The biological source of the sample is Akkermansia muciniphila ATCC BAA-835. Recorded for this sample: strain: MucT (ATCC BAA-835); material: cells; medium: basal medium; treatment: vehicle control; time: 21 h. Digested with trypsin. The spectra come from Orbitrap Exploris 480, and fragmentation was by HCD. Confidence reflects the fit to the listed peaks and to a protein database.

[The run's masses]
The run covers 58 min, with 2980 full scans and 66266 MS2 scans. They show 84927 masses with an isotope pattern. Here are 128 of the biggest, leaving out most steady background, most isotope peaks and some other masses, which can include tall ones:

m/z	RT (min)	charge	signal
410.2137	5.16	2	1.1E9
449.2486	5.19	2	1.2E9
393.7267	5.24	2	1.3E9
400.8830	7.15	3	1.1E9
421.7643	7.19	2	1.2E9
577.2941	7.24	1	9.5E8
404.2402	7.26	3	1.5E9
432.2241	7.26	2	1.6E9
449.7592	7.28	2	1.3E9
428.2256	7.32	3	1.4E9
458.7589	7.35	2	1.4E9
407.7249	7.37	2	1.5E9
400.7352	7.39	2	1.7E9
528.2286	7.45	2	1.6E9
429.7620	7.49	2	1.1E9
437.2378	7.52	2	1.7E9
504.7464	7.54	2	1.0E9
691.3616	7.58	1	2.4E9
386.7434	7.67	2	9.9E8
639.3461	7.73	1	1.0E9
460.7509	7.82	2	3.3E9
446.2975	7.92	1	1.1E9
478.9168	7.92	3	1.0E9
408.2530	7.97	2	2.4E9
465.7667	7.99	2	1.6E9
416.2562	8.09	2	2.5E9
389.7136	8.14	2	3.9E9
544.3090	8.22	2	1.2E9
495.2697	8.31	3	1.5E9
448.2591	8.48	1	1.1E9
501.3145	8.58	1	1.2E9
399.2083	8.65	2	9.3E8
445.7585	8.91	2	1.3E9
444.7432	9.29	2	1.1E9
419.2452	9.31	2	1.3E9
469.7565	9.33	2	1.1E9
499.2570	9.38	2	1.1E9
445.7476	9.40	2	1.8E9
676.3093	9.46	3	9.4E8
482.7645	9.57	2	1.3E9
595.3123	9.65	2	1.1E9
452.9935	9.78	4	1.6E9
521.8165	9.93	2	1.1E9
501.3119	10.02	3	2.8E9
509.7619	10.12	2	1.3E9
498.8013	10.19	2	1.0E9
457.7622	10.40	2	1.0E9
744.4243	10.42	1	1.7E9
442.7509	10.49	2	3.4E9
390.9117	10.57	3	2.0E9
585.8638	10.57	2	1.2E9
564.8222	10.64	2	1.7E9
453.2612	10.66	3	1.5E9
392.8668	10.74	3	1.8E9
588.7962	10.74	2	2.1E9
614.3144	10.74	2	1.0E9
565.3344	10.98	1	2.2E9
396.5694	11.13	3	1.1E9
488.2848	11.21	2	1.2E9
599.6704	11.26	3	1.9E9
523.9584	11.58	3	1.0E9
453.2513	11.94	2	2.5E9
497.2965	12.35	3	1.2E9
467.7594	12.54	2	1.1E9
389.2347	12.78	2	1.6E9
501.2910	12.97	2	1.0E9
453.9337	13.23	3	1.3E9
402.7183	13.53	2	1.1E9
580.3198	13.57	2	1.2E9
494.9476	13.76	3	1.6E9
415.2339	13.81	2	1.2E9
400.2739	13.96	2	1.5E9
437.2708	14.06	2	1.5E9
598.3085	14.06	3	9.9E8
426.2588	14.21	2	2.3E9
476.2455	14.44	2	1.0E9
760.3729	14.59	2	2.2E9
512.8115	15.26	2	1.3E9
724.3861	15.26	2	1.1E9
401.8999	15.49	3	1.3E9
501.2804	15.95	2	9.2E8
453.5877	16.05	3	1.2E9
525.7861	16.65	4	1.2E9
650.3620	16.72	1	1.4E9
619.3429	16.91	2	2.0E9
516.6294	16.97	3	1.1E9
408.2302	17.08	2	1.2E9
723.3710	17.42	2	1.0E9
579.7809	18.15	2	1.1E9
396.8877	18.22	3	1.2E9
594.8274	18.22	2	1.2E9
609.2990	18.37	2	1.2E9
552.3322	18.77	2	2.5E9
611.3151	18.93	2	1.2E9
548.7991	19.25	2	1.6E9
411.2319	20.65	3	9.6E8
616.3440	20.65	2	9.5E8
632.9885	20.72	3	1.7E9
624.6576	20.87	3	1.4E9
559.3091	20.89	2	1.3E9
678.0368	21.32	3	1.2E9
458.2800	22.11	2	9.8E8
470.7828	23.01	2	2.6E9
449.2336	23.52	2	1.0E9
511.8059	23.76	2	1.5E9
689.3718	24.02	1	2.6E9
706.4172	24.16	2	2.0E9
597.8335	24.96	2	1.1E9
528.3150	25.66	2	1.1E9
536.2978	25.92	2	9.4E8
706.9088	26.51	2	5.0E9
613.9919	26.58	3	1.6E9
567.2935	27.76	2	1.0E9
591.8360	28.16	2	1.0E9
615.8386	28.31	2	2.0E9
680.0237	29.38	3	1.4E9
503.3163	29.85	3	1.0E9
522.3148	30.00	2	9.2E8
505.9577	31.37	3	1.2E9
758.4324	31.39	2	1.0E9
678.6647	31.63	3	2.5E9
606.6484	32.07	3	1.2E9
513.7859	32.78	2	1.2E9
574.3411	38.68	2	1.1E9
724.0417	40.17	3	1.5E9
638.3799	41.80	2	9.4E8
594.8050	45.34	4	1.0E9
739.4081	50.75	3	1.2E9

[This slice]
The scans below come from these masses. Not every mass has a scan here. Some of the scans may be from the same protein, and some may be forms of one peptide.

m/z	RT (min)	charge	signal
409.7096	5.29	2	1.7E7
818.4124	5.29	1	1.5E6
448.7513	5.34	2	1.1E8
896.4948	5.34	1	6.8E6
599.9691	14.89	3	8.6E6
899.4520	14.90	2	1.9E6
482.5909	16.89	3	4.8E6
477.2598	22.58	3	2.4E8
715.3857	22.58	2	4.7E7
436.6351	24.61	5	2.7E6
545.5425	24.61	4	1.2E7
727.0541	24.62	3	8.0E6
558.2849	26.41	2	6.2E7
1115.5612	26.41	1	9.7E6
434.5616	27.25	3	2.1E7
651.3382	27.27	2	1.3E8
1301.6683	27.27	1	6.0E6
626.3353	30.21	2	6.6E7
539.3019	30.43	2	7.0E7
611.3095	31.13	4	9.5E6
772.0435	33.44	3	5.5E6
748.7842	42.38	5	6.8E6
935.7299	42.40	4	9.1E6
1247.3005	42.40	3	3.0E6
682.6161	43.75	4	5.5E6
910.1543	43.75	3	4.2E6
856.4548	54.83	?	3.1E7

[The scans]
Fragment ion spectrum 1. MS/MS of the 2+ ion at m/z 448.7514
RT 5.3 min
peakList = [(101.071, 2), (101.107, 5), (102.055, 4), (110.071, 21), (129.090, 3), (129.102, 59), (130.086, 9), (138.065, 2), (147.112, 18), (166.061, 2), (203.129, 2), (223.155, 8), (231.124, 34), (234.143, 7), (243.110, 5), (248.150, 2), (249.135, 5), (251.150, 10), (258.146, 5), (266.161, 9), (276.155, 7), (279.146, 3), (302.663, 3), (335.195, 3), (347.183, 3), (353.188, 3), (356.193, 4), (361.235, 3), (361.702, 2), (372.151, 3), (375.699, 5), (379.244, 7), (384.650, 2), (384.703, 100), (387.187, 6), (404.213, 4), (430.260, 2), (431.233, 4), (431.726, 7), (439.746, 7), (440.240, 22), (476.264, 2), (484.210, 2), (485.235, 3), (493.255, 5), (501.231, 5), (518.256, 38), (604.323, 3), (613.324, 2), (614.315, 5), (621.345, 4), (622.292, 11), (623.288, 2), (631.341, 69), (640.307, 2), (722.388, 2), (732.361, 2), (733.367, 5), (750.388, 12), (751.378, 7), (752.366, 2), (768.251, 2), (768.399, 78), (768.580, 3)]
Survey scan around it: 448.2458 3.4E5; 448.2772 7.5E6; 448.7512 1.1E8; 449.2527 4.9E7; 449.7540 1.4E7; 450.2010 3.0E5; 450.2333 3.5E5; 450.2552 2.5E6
ID: KHINQEK [0.99]
Peak labels: 384.703 -> y6^2+, 768.399 -> y6, 631.341 -> y5, 129.102 -> y1-18, 518.256 -> y4, 440.240 -> prec-17^2+, 110.071 -> H immonium, 147.112 -> y1, 750.388 -> b6, 251.150 -> int HI, 130.086 -> y1-17, 266.161 -> b2, 223.155 -> int HI-28, 379.244 -> b3, 439.746 -> prec-18^2+, 751.378 -> y6-17, 276.155 -> y2, 387.187 -> y3-17, 243.110 -> int NQ, 501.231 -> y4-17, 249.135 -> b2-17, 733.367 -> b6-17, 101.107 -> a1, 375.699 -> b6^2+, 614.315 -> y5-17, 258.146 -> y2-18, 404.213 -> y3, 102.055 -> E immonium, 356.193 -> int INQ, 621.345 -> b5, 485.235 -> int INQE, 372.151 -> int NQE, 302.663 -> b5-17^2+, 361.235 -> b3-18, 604.323 -> b5-17, 613.324 -> y5-18, 476.264 -> b4-17, 101.071 -> Q immonium, 248.150 -> b2-18

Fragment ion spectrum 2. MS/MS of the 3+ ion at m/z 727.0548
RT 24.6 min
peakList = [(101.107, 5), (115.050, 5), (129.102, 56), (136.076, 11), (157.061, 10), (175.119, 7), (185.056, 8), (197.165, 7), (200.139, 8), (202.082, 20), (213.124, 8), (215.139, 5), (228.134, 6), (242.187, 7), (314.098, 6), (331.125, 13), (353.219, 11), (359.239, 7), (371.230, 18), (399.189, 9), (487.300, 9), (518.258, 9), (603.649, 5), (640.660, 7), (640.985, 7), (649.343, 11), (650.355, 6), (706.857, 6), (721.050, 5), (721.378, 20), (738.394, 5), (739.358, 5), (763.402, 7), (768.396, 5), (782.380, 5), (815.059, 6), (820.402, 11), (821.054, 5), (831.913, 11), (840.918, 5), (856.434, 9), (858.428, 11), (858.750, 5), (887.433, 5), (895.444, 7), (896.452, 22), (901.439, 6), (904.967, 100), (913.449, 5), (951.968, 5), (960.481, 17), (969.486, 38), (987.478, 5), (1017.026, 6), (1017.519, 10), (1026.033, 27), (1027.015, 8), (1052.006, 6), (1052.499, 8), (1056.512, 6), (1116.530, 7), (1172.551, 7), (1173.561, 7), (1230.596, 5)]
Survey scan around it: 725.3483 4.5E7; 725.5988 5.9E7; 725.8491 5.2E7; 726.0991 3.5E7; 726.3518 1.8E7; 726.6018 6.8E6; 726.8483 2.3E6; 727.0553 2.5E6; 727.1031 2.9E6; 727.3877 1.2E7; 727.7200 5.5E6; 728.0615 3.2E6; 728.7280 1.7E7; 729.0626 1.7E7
Relative to scan 1, this peptide measures about 1282.65 Da heavier. Recurring here: scan 1's y4 and y6. Shifted by that mass, divided by the ion's charge: scan 1's b6^2+ to 1017.026 (b16^2+ here), y6^2+ to 1026.033 (y16^2+ here).
ID: KLEPWIDNMRKHINQEK [0.99]
Peak labels: 904.967 -> y14^2+, 129.102 -> y1-18, 969.486 -> y15^2+, 1026.033 -> y16^2+, 896.452 -> y14-17^2+, 721.378 -> prec-17^3+, 371.230 -> b3, 960.481 -> y15-18^2+, 353.219 -> b3-18, 649.343 -> y10^2+, 1017.519 -> y16-17^2+, 856.434 -> y13^2+, 518.258 -> y4, 200.139 -> int IN-28, 763.402 -> y12^2+, 242.187 -> b2, 706.857 -> y11^2+, 1017.026 -> b16^2+, 228.134 -> int IN, 768.396 -> y6, 101.107 -> a1, 721.050 -> prec-18^3+, 603.649 -> y14^3+

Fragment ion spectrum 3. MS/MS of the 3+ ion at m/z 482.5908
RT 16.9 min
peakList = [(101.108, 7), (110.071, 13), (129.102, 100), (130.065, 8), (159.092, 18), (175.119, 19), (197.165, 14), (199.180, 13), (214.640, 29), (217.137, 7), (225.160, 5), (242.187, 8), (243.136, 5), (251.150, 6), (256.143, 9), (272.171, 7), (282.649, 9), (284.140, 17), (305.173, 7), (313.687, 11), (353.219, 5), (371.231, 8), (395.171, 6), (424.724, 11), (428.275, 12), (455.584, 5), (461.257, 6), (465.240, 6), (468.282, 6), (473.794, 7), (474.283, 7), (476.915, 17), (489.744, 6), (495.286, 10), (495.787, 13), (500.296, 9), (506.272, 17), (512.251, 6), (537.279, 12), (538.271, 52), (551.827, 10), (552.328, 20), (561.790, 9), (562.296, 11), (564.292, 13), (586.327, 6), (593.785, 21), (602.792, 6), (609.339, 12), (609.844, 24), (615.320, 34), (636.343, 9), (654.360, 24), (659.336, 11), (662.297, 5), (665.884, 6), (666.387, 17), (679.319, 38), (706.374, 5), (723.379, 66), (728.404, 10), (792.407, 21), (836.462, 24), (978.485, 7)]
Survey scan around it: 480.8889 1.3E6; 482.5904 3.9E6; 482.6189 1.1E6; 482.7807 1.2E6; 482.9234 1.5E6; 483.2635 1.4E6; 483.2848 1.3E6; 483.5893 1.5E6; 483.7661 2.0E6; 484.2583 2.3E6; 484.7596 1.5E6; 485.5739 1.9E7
Relative to scan 2, this peptide measures about 733.39 Da lighter. Recurring here: scan 2's b2 and b3. Shifted by that mass, divided by the ion's charge: scan 2's y10^2+ to 282.649 (y4^2+ here), y13^2+ to 489.744 (y7^2+ here), y14^2+ to 538.271 (y8^2+ here), y15^2+ to 602.792 (y9^2+ here), y16^2+ to 659.336 (y10^2+ here).
ID: KLEPWIDNM(ox)RK [0.99]
Peak labels: 129.102 -> y1-18, 723.379 -> prec^2+, 538.271 -> y8^2+, 679.319 -> y5, 615.320 -> y5-64, 654.360 -> b5, 593.785 -> y9-18^2+, 792.407 -> y6, 159.092 -> W immonium, 506.272 -> y8-64^2+, 476.915 -> prec-17^3+, 564.292 -> y4, 659.336 -> y10^2+, 728.404 -> y6-64, 282.649 -> y4^2+, 500.296 -> y4-64, 636.343 -> b5-18, 242.187 -> b2, 371.231 -> b3, 101.108 -> a1, 978.485 -> y7, 489.744 -> y7^2+, 468.282 -> b4, 602.792 -> y9^2+, 461.257 -> prec-64^3+, 512.251 -> int PWID, 662.297 -> y5-17, 353.219 -> b3-18, 225.160 -> b2-17

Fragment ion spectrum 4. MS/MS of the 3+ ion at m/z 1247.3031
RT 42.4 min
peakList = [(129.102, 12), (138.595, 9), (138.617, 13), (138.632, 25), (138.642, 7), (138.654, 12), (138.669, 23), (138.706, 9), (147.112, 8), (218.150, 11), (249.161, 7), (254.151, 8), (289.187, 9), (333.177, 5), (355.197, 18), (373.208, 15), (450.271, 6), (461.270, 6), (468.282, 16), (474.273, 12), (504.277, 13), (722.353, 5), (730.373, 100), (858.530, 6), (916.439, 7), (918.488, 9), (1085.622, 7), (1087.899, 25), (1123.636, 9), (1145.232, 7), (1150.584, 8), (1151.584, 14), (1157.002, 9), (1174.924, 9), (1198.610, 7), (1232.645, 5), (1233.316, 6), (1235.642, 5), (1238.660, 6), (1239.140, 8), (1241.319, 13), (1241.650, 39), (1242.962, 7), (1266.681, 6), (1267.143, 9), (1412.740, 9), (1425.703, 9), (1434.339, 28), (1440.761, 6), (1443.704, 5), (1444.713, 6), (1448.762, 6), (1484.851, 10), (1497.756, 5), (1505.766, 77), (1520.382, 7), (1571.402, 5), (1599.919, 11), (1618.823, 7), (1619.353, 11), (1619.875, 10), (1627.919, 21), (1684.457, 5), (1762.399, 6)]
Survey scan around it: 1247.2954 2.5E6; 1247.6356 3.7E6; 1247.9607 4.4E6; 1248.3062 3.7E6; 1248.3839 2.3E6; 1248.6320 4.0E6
ID: YISDGYTLERNLPKALEYLEIARDADPESQAAK [0.90]
Peak labels: 730.373 -> y7, 1505.766 -> b26^2+, 1241.650 -> b21^2+, 504.277 -> y5, 129.102 -> y1-18, 218.150 -> y2, 1412.740 -> b24^2+, 289.187 -> y3, 1425.703 -> b12, 147.112 -> y1, 249.161 -> a2, 1618.823 -> b28^2+, 916.439 -> y9, 1232.645 -> b21-18^2+

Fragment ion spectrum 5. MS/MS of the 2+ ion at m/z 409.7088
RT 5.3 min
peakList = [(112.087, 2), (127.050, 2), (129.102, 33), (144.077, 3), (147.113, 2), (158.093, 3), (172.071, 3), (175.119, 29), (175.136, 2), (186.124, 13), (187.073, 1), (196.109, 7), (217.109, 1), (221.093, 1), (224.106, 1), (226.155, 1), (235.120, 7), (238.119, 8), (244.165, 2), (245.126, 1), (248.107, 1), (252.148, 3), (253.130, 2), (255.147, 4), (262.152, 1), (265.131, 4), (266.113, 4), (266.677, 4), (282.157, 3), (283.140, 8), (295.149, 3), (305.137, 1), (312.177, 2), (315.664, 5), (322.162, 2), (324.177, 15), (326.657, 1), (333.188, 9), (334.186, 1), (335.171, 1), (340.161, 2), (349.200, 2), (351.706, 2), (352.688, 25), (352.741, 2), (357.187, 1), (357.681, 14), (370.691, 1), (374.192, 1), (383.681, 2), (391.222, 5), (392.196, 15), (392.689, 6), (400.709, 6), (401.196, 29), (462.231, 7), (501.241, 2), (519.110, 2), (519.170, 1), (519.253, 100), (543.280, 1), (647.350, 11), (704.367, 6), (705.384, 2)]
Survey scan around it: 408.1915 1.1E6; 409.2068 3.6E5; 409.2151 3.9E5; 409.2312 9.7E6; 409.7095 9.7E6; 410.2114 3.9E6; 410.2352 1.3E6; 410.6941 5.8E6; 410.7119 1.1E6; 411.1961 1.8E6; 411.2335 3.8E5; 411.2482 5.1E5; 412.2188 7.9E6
ID: NGKGEASR [0.99]
Peak labels: 519.253 -> y5, 175.119 -> y1, 401.196 -> prec-17^2+, 352.688 -> y7^2+, 324.177 -> y6^2+, 186.124 -> int GK, 647.350 -> y6, 333.188 -> y3, 283.140 -> b3-17, 462.231 -> y4, 704.367 -> y7, 315.664 -> y6-17^2+, 158.093 -> y1-17, 282.157 -> b3-18, 144.077 -> a2, 172.071 -> b2, 340.161 -> b4-17, 112.087 -> R-17 immonium, 501.241 -> y5-18, 245.126 -> y2-17, 262.152 -> y2, 357.187 -> b4, 187.073 -> int GE

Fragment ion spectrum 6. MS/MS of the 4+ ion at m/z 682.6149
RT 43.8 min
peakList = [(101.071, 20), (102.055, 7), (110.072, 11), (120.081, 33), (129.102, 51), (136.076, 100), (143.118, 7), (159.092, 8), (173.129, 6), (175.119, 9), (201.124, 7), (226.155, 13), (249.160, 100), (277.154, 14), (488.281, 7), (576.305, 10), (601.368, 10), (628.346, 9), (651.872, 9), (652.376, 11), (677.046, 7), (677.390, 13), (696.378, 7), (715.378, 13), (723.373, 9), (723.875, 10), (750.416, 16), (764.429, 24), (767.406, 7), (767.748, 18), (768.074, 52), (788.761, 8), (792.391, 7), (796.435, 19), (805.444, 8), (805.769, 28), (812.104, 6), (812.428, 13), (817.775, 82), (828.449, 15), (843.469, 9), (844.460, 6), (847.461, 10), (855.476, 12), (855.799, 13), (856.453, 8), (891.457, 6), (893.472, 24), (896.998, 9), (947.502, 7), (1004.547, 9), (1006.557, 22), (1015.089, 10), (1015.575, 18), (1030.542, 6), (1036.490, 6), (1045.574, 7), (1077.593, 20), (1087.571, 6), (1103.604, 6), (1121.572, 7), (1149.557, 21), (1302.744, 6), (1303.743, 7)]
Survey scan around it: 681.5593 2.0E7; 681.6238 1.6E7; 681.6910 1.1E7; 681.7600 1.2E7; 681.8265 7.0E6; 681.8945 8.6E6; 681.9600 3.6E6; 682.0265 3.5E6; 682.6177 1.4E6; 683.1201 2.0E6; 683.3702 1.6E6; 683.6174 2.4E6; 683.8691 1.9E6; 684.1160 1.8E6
ID: YISDGYTLERNLPKALEYLEIAR [0.99]
Peak labels: 136.076 -> Y immonium, 249.160 -> a2, 817.775 -> y21^3+, 764.429 -> y6, 893.472 -> y7, 1006.557 -> y8, 1077.593 -> y9, 750.416 -> y19^3+, 277.154 -> b2, 226.155 -> int PK, 652.376 -> y11^2+ 13C, 1015.089 -> y17^2+, 601.368 -> y5, 175.119 -> y1, 651.872 -> y11^2+, 788.761 -> y20^3+, 488.281 -> y4, 677.046 -> y17^3+, 1303.743 -> y11 13C, 201.124 -> int IS, 102.055 -> E immonium, 173.129 -> int IS-28, 1302.744 -> y11

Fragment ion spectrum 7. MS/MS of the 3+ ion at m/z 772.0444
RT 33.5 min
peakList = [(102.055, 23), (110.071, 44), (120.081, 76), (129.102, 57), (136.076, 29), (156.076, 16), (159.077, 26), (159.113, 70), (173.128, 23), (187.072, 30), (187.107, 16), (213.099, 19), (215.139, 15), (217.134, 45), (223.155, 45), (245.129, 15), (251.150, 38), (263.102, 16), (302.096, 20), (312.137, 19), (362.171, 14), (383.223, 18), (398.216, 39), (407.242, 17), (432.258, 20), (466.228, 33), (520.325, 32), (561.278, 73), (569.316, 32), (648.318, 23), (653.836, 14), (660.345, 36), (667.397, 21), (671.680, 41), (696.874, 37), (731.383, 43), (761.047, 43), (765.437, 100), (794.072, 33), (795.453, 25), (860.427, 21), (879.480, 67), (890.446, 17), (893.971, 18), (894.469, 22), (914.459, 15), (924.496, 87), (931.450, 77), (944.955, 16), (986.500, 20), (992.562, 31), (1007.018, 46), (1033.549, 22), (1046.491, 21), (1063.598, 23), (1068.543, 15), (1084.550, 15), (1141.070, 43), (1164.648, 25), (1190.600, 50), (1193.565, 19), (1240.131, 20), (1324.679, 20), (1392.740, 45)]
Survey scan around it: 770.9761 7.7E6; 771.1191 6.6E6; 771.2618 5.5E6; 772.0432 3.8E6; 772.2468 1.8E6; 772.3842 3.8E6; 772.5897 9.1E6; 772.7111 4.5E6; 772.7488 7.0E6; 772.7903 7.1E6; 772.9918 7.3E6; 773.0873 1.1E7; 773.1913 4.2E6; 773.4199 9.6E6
ID: DADPESQAAKKLEPWIDNMR [0.90]
Peak labels: 931.450 -> y7, 1007.018 -> y17^2+, 671.680 -> y17^3+, 466.228 -> y7^2+, 187.072 -> b2, 159.077 -> a2, 102.055 -> E immonium, 648.318 -> y5, 894.469 -> y15^2+ 13C, 302.096 -> b3, 893.971 -> y15^2+, 890.446 -> b16^2+
Apparently also in the isolation window: HIGVIFQEPMTALNPVHSIGR (3+, m/z 772.75): 251.150 -> b2, 407.242 -> b4, 432.258 -> y4, 520.325 -> b5, 569.316 -> y5, 667.397 -> b6, 765.437 -> y7, 795.453 -> b7, 879.480 -> y8, 924.496 -> b8, 992.562 -> y9, 1063.598 -> y10, 1164.648 -> y11, 1324.679 -> b12, 1392.740 -> y13

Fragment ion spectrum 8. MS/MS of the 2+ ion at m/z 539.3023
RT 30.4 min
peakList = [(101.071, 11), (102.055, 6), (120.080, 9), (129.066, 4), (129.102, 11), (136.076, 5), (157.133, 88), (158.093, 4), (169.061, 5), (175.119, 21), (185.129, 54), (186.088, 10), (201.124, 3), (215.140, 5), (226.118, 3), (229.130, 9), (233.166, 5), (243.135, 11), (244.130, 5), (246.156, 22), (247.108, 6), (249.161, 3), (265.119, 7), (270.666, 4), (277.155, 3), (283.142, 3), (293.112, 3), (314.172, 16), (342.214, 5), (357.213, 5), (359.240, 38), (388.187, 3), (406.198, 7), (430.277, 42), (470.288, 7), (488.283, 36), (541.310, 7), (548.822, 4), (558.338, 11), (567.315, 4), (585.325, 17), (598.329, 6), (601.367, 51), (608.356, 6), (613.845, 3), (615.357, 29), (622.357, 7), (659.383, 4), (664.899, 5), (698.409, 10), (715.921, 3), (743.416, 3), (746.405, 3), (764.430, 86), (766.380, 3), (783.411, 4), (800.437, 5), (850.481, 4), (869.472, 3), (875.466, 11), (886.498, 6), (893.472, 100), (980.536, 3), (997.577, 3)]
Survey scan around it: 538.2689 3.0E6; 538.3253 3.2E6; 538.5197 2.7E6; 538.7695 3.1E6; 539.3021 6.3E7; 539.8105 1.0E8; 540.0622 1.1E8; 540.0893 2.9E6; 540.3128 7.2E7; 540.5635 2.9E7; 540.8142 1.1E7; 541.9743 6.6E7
Compared with scan 6, this peptide measures about 1649.84 Da lighter. Shared peaks include that scan's y1, y4, y5, y6 and y7.
ID: ALEYLEIAR [0.99]
Peak labels: 893.472 -> y7, 157.133 -> a2, 764.430 -> y6, 185.129 -> b2, 601.367 -> y5, 359.240 -> y3, 488.283 -> y4, 246.156 -> y2, 175.119 -> y1, 314.172 -> b3, 875.466 -> y7-18, 243.135 -> int LE, 229.130 -> y2-17, 265.119 -> int EY-28, 406.198 -> int LEY, 102.055 -> E immonium, 215.140 -> int LE-28, 342.214 -> y3-17, 136.076 -> Y immonium, 158.093 -> y1-17, 293.112 -> int EY, 388.187 -> int LEY-18, 277.155 -> int YL, 249.161 -> int YL-28
Apparently also in the isolation window: KDLLDINGKVFIGQGQAIAR (4+, m/z 539.81): 244.130 -> b2, 357.213 -> b3, 430.277 -> y4, 558.338 -> y5, 585.325 -> b5, 615.357 -> y6, 698.409 -> b6, 743.416 -> y7, 800.437 -> y8, 869.472 -> b8

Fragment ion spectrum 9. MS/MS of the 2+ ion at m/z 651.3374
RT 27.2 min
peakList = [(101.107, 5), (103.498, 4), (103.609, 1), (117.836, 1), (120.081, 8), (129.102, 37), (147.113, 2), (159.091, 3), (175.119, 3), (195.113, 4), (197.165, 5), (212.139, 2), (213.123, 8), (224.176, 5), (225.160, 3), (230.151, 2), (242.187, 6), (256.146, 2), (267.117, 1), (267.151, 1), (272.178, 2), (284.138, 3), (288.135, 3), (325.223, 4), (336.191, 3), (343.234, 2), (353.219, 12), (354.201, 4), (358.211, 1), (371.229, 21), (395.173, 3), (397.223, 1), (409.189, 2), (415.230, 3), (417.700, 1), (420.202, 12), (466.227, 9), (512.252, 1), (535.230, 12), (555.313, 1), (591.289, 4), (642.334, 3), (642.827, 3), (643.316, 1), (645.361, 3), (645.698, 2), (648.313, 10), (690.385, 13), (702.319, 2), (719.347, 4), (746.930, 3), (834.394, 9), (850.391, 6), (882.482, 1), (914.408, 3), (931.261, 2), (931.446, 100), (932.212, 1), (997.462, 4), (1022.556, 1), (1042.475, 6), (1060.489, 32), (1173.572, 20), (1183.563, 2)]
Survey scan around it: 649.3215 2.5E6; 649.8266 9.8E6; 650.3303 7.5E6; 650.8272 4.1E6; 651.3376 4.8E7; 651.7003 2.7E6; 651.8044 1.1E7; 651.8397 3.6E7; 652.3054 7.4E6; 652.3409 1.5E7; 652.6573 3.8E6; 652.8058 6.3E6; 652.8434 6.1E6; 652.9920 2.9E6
Compared with scan 2, this peptide measures about 877.48 Da lighter. The peaks in common include scan 2's b2 and b3. Shifted by that mass, divided by the ion's charge: scan 2's y13^2+ to 417.700 (y6^2+ here), y14^2+ to 466.227 (y7^2+ here).
ID: KLEPWIDNMR [0.99]
Peak labels: 931.446 -> y7, 1060.489 -> y8, 371.229 -> b3, 1173.572 -> y9, 353.219 -> b3-18, 420.202 -> y3, 535.230 -> y4, 648.313 -> y5, 466.227 -> y7^2+, 834.394 -> y6, 1042.475 -> y8-18, 242.187 -> b2, 101.107 -> a1, 224.176 -> b2-18, 354.201 -> b3-17, 175.119 -> y1, 284.138 -> int PW, 642.827 -> prec-17^2+, 159.091 -> W immonium, 642.334 -> prec-18^2+, 225.160 -> b2-17, 343.234 -> a3, 409.189 -> y6-17^2+, 256.146 -> int PW-28, 512.252 -> int PWID, 397.223 -> int PWI, 417.700 -> y6^2+

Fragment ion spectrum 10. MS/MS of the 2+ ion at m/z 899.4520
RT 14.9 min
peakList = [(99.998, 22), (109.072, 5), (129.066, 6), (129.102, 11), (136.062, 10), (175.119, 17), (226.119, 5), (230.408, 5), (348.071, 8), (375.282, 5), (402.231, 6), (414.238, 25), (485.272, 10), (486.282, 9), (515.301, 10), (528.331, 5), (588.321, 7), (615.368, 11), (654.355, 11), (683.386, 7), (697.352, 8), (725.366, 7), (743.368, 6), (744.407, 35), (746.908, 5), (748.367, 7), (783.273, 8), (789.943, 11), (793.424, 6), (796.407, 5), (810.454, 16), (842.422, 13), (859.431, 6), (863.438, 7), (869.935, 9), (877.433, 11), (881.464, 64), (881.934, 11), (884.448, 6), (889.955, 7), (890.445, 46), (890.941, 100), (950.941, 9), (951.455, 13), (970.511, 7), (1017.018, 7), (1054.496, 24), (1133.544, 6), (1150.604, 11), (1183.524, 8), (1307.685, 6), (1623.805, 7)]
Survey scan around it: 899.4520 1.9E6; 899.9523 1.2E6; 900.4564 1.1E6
ID: SSQMTLYKDEQGRVR [0.90]
Peak labels: 890.941 -> prec-17^2+, 890.445 -> prec-18^2+, 744.407 -> y6, 1054.496 -> b9, 175.119 -> y1, 842.422 -> y7-17, 615.368 -> y5, 1150.604 -> y9, 485.272 -> y8-18^2+, 1183.524 -> b10, 1623.805 -> b14, 970.511 -> y8-17, 859.431 -> y7

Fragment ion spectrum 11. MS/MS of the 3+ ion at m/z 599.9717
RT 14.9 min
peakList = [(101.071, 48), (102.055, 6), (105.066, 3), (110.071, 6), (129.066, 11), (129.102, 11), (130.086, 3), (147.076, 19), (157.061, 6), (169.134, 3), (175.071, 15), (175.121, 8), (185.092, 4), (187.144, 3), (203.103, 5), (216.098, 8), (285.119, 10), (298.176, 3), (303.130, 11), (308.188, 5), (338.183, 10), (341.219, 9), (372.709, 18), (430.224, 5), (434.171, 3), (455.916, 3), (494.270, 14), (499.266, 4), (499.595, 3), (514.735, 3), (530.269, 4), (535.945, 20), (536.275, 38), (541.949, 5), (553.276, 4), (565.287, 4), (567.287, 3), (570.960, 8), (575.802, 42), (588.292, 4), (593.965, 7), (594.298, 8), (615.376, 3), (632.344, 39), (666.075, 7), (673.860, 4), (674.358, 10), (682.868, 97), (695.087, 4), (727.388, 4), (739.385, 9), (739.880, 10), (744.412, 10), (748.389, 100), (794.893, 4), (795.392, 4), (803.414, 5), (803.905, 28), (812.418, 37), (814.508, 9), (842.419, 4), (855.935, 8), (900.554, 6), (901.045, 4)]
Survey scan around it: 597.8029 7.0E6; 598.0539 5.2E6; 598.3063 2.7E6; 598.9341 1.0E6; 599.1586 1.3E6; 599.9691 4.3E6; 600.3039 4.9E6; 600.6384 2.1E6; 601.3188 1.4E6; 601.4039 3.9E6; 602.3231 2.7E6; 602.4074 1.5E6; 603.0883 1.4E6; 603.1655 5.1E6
ID: SSQMTLYKDEQGRVR [0.99]
Peak labels: 748.389 -> y12^2+, 682.868 -> y11^2+, 101.071 -> Q immonium, 575.802 -> y9^2+, 632.344 -> y10^2+, 812.418 -> y13^2+, 803.905 -> y13-17^2+, 147.076 -> a2, 372.709 -> y6^2+, 175.071 -> b2, 494.270 -> y8^2+, 303.130 -> b3, 739.880 -> y12-17^2+, 674.358 -> y11-17^2+, 285.119 -> b3-18, 744.412 -> y6, 739.385 -> y12-18^2+, 594.298 -> prec-17^3+, 175.121 -> y1, 216.098 -> int SQ, 570.960 -> y14^3+, 855.935 -> y14^2+, 593.965 -> prec-18^3+, 157.061 -> b2-18, 102.055 -> E immonium, 430.224 -> y7^2+, 803.414 -> y13-18^2+, 541.949 -> y13^3+, 308.188 -> y5^2+, 842.419 -> y7-17, 673.860 -> y11-18^2+, 727.388 -> y6-17, 567.287 -> y9-17^2+, 434.171 -> b4

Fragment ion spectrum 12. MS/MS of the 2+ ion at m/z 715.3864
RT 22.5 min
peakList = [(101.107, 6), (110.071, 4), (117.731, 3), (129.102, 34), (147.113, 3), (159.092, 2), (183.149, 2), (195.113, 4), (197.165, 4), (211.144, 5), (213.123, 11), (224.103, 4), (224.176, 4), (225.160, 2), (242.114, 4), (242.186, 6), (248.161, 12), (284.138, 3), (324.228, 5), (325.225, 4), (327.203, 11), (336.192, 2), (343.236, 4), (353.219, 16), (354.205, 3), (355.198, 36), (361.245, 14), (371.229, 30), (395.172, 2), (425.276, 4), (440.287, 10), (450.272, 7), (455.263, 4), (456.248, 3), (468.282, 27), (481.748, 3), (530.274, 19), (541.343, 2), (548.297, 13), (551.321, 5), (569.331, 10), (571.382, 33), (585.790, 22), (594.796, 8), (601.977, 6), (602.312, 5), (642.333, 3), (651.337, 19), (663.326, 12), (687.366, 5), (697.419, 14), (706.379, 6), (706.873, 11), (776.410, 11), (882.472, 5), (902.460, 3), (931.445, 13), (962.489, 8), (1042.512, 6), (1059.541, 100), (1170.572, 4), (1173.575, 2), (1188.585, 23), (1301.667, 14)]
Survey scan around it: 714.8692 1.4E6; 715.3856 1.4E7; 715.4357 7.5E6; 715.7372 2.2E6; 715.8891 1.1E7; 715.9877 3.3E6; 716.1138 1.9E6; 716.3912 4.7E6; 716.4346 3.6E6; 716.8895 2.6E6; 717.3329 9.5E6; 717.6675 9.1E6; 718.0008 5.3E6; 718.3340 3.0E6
Relative to scan 3, the neutral mass is about 15.99 Da lighter. The peaks in common include scan 3's b2, b3 and b4. Moved by the same mass, divided by the ion's charge: that scan's y4 to 548.297, y5 to 663.326, y6 to 776.410, y7 to 962.489, y7^2+ to 481.748.
ID: KLEPWIDNMRK [0.99]
Peak labels: 1059.541 -> y8, 129.102 -> y1-18, 371.229 -> b3, 468.282 -> b4, 1188.585 -> y9, 585.790 -> y9-18^2+, 651.337 -> y10^2+, 530.274 -> y8^2+, 353.219 -> b3-18, 1301.667 -> y10, 548.297 -> y4, 663.326 -> y5, 776.410 -> y6, 706.873 -> prec-17^2+, 440.287 -> a4, 962.489 -> y7, 594.796 -> y9^2+, 450.272 -> b4-18, 706.379 -> prec-18^2+, 242.186 -> b2, 101.107 -> a1, 1042.512 -> y8-17, 882.472 -> b7, 224.176 -> b2-18, 1170.572 -> y9-18, 343.236 -> a3, 354.205 -> b3-17, 147.113 -> y1, 284.138 -> int PW, 481.748 -> y7^2+, 642.333 -> b10^2+, 225.160 -> b2-17, 159.092 -> W immonium

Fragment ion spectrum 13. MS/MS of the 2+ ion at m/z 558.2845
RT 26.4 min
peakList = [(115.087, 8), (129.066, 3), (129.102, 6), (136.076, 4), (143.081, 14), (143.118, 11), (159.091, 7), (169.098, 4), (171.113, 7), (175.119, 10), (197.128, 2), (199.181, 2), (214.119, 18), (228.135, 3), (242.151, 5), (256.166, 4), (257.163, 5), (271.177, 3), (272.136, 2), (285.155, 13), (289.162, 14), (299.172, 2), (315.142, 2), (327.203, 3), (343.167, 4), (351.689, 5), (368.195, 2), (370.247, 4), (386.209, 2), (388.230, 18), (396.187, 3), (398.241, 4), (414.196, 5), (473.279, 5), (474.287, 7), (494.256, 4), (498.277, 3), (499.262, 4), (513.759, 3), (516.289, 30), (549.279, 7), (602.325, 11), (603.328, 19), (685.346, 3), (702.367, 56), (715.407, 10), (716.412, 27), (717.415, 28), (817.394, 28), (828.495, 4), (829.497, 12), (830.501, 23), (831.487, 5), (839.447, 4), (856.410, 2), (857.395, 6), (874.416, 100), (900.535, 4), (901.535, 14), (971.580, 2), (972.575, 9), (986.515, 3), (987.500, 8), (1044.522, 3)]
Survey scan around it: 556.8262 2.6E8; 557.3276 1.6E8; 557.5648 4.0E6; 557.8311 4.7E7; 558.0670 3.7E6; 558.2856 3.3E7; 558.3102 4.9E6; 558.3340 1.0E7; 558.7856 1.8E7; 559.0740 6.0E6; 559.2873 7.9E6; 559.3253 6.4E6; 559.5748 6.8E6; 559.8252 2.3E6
ID: AGLGDWQVNR [0.99]
Peak labels: 874.416 -> y7, 702.367 -> y5, 516.289 -> y4, 817.394 -> y6, 388.230 -> y3, 289.162 -> y2, 143.118 -> int GL-28, 175.119 -> y1, 987.500 -> y8, 549.279 -> prec-18^2+, 171.113 -> int GL, 159.091 -> W immonium, 857.395 -> y7-17, 414.196 -> b5, 242.151 -> b3, 351.689 -> y5^2+, 499.262 -> y4-17, 494.256 -> y8^2+, 129.066 -> b2, 513.759 -> y9-18^2+, 1044.522 -> y9, 396.187 -> b5-18, 228.135 -> int QV, 498.277 -> y4-18, 271.177 -> a4, 685.346 -> y5-17, 299.172 -> b4, 272.136 -> y2-17, 856.410 -> y7-18, 315.142 -> int WQ
Apparently also in the isolation window: AAAALIEANIR (2+, m/z 556.83): 143.081 -> b2, 214.119 -> b3, 285.155 -> b4, 398.241 -> b5, 602.325 -> y5, 715.407 -> y6, 828.495 -> y7

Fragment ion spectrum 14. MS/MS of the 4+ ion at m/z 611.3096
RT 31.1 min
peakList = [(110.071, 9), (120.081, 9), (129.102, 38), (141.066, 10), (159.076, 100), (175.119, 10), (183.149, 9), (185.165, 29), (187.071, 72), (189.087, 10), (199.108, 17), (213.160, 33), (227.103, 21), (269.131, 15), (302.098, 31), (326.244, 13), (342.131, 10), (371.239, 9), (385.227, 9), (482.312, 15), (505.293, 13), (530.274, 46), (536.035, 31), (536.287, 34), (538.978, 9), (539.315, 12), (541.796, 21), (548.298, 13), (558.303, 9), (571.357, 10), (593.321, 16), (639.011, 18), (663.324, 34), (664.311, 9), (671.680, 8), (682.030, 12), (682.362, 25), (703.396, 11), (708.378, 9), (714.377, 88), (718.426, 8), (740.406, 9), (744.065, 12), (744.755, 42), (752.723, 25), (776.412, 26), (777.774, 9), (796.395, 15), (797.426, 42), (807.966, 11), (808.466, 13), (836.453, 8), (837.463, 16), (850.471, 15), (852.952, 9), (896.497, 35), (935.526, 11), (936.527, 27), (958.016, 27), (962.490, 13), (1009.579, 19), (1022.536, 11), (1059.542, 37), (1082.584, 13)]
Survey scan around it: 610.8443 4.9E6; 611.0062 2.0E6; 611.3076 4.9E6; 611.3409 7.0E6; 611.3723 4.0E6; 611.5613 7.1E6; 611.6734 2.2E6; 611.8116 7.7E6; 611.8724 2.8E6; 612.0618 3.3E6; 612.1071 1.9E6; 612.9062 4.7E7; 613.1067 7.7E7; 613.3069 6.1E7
Relative to scan 7, the neutral mass is about 128.10 Da heavier. The peaks in common include that scan's b2 and b3. Moved by the same mass, divided by the ion's charge: that scan's y5 to 776.412 (y6 here), y7 to 1059.542 (y8 here), y7^2+ to 530.274 (y8^2+ here), y15^2+ to 958.016 (y16^2+ here), y17^3+ to 714.377 (y18^3+ here).
ID: DADPESQAAKKLEPWIDNMRK [0.99]
Peak labels: 159.076 -> a2, 714.377 -> y18^3+, 187.071 -> b2, 530.274 -> y8^2+, 129.102 -> y1-18, 1059.542 -> y8, 663.324 -> y5, 536.287 -> y18^4+ 13C, 302.098 -> b3, 536.035 -> y18^4+, 958.016 -> y16^2+, 776.412 -> y6, 682.362 -> y17^3+ 13C, 752.723 -> y19^3+, 227.103 -> int PE, 639.011 -> y16^3+, 199.108 -> int PE-28, 850.471 -> y14^2+, 548.298 -> y4, 962.490 -> y7, 682.030 -> y17^3+, 1022.536 -> y17^2+, 342.131 -> int DPE
Apparently also in the isolation window: VLIVGDILHSR (2+, m/z 611.37): 175.119 -> y1, 213.160 -> b2, 326.244 -> b3, 740.406 -> y6, 797.426 -> y7, 896.497 -> y8, 1009.579 -> y9

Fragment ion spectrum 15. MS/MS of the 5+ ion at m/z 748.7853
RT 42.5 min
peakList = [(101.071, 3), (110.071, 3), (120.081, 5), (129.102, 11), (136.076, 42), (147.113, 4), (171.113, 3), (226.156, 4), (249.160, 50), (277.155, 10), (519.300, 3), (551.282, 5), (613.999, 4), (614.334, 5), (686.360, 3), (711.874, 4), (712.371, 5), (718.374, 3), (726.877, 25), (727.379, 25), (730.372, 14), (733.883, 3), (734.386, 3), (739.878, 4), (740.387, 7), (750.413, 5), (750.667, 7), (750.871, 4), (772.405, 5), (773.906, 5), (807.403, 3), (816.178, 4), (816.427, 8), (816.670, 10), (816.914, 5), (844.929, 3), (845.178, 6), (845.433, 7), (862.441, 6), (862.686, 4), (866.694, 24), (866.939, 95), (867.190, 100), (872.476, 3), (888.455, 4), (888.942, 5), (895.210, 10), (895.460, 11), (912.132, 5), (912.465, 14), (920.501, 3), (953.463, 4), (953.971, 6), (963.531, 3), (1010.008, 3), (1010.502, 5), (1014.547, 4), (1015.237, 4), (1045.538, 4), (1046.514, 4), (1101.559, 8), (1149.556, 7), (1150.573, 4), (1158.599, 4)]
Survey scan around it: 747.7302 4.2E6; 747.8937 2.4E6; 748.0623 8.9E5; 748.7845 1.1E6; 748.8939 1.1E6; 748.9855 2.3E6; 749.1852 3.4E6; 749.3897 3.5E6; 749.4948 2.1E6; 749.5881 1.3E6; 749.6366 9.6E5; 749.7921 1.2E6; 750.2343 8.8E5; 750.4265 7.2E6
ID: YISDGYTLERNLPKALEYLEIARDADPESQAAK [0.90]
Peak labels: 249.160 -> a2, 136.076 -> Y immonium, 730.372 -> y7, 129.102 -> y1-18, 277.155 -> b2, 953.971 -> y17^2+ 13C, 1010.502 -> y18^2+ 13C, 888.942 -> y16^2+, 712.371 -> y7-18, 816.914 -> b14-18^2+, 772.405 -> y21^3+, 147.113 -> y1, 953.463 -> y17^2+, 1045.538 -> y19^2+, 1014.547 -> y27^3+, 750.871 -> y14^2+, 1010.008 -> y18^2+, 686.360 -> y13^2+, 807.403 -> y15^2+, 101.071 -> Q immonium

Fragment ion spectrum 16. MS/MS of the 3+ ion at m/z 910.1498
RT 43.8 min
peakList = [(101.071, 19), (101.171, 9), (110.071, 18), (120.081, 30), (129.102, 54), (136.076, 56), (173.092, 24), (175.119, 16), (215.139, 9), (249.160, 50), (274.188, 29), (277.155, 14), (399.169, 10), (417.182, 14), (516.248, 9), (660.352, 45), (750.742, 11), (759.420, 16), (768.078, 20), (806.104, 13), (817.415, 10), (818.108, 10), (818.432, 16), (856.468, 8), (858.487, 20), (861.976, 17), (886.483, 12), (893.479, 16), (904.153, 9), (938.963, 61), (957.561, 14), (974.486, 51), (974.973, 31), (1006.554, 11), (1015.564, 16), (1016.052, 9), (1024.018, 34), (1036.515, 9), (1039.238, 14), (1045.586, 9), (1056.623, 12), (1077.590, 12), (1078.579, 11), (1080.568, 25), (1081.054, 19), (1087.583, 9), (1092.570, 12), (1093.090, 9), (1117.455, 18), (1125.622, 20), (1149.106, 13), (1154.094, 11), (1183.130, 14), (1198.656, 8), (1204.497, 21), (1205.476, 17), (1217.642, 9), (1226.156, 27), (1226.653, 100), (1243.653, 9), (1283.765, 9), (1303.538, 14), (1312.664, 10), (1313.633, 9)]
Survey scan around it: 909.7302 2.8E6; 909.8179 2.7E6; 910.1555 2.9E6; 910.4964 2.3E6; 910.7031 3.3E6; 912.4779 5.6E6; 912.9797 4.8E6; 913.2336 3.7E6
Compared with scan 6, this peptide measures about 1.00 Da heavier. Shared peaks include scan 6's b2, y1, y7, y8 and y9. Shifted by that mass, divided by the ion's charge: scan 6's y17^2+ to 1015.564.
ID: YISDGYTLERN(deam)LPKALEYLEIAR [0.80] / something unlisted [0.20]
Peak labels: 1226.653 -> y21^2+, 136.076 -> Y immonium, 974.486 -> b17-17^2+, 249.160 -> a2, 1125.622 -> y19^2+, 175.119 -> y1, 1015.564 -> y17^2+, 893.479 -> y7, 1183.130 -> y20^2+, 277.155 -> b2, 1077.590 -> y9, 1006.554 -> y8, 817.415 -> b14-18^2+, 904.153 -> prec-18^3+, 1217.642 -> y21-18^2+

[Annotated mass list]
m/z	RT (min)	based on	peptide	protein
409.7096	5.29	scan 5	NGKGEASR	Alpha-galactosidase (B2UQF3)
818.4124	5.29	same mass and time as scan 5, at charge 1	NGKGEASR	Alpha-galactosidase (B2UQF3)
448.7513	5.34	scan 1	KHINQEK	Thioredoxin domain (B2UN47)
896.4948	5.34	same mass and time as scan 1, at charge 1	KHINQEK	Thioredoxin domain (B2UN47)
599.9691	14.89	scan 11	SSQMTLYKDEQGRVR	Alpha-galactosidase (B2UQF3)
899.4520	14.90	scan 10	SSQMTLYKDEQGRVR	Alpha-galactosidase (B2UQF3)
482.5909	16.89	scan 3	KLEPWIDNM(ox)RK	Thioredoxin domain (B2UN47)
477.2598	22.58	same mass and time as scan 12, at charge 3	KLEPWIDNMRK	Thioredoxin domain (B2UN47)
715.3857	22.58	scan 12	KLEPWIDNMRK	Thioredoxin domain (B2UN47)
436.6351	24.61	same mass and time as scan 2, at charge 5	KLEPWIDNMRKHINQEK	Thioredoxin domain (B2UN47)
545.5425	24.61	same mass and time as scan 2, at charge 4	KLEPWIDNMRKHINQEK	Thioredoxin domain (B2UN47)
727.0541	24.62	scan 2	KLEPWIDNMRKHINQEK	Thioredoxin domain (B2UN47)
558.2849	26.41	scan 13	AGLGDWQVNR	Alpha-galactosidase (B2UQF3)
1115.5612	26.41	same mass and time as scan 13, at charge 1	AGLGDWQVNR	Alpha-galactosidase (B2UQF3)
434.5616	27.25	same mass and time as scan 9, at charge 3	KLEPWIDNMR	Thioredoxin domain (B2UN47)
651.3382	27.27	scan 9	KLEPWIDNMR	Thioredoxin domain (B2UN47)
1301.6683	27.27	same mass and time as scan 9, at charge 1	KLEPWIDNMR	Thioredoxin domain (B2UN47)
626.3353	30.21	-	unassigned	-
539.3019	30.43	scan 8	ALEYLEIAR	Thioredoxin domain (B2UN47)
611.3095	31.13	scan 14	DADPESQAAKKLEPWIDNMRK	Thioredoxin domain (B2UN47)
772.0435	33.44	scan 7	DADPESQAAKKLEPWIDNMR	Thioredoxin domain (B2UN47)
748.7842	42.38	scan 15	YISDGYTLERNLPKALEYLEIARDADPESQAAK	Thioredoxin domain (B2UN47)
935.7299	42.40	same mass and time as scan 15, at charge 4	YISDGYTLERNLPKALEYLEIARDADPESQAAK	Thioredoxin domain (B2UN47)
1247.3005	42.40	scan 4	YISDGYTLERNLPKALEYLEIARDADPESQAAK	Thioredoxin domain (B2UN47)
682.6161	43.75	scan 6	YISDGYTLERNLPKALEYLEIAR	Thioredoxin domain (B2UN47)
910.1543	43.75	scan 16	YISDGYTLERN(deam)LPKALEYLEIAR (uncertain)	Thioredoxin domain (B2UN47), if the peptide is right
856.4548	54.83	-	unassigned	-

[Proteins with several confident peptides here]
- Scans 1, 2, 3, 4, 6, 7, 8, 9, 12, 14 and 15: 9 peptides of Thioredoxin domain (Amuc_1841, B2UN47). These scans cover residues 265-314 of its 314 residues. Scan 16 may belong here too.
- Scans 5, 10, 11 and 13: 3 peptides of Alpha-galactosidase (Amuc_0855, B2UQF3). These scans cover residues 12-26, 272-279 and 349-358 of its 716 residues.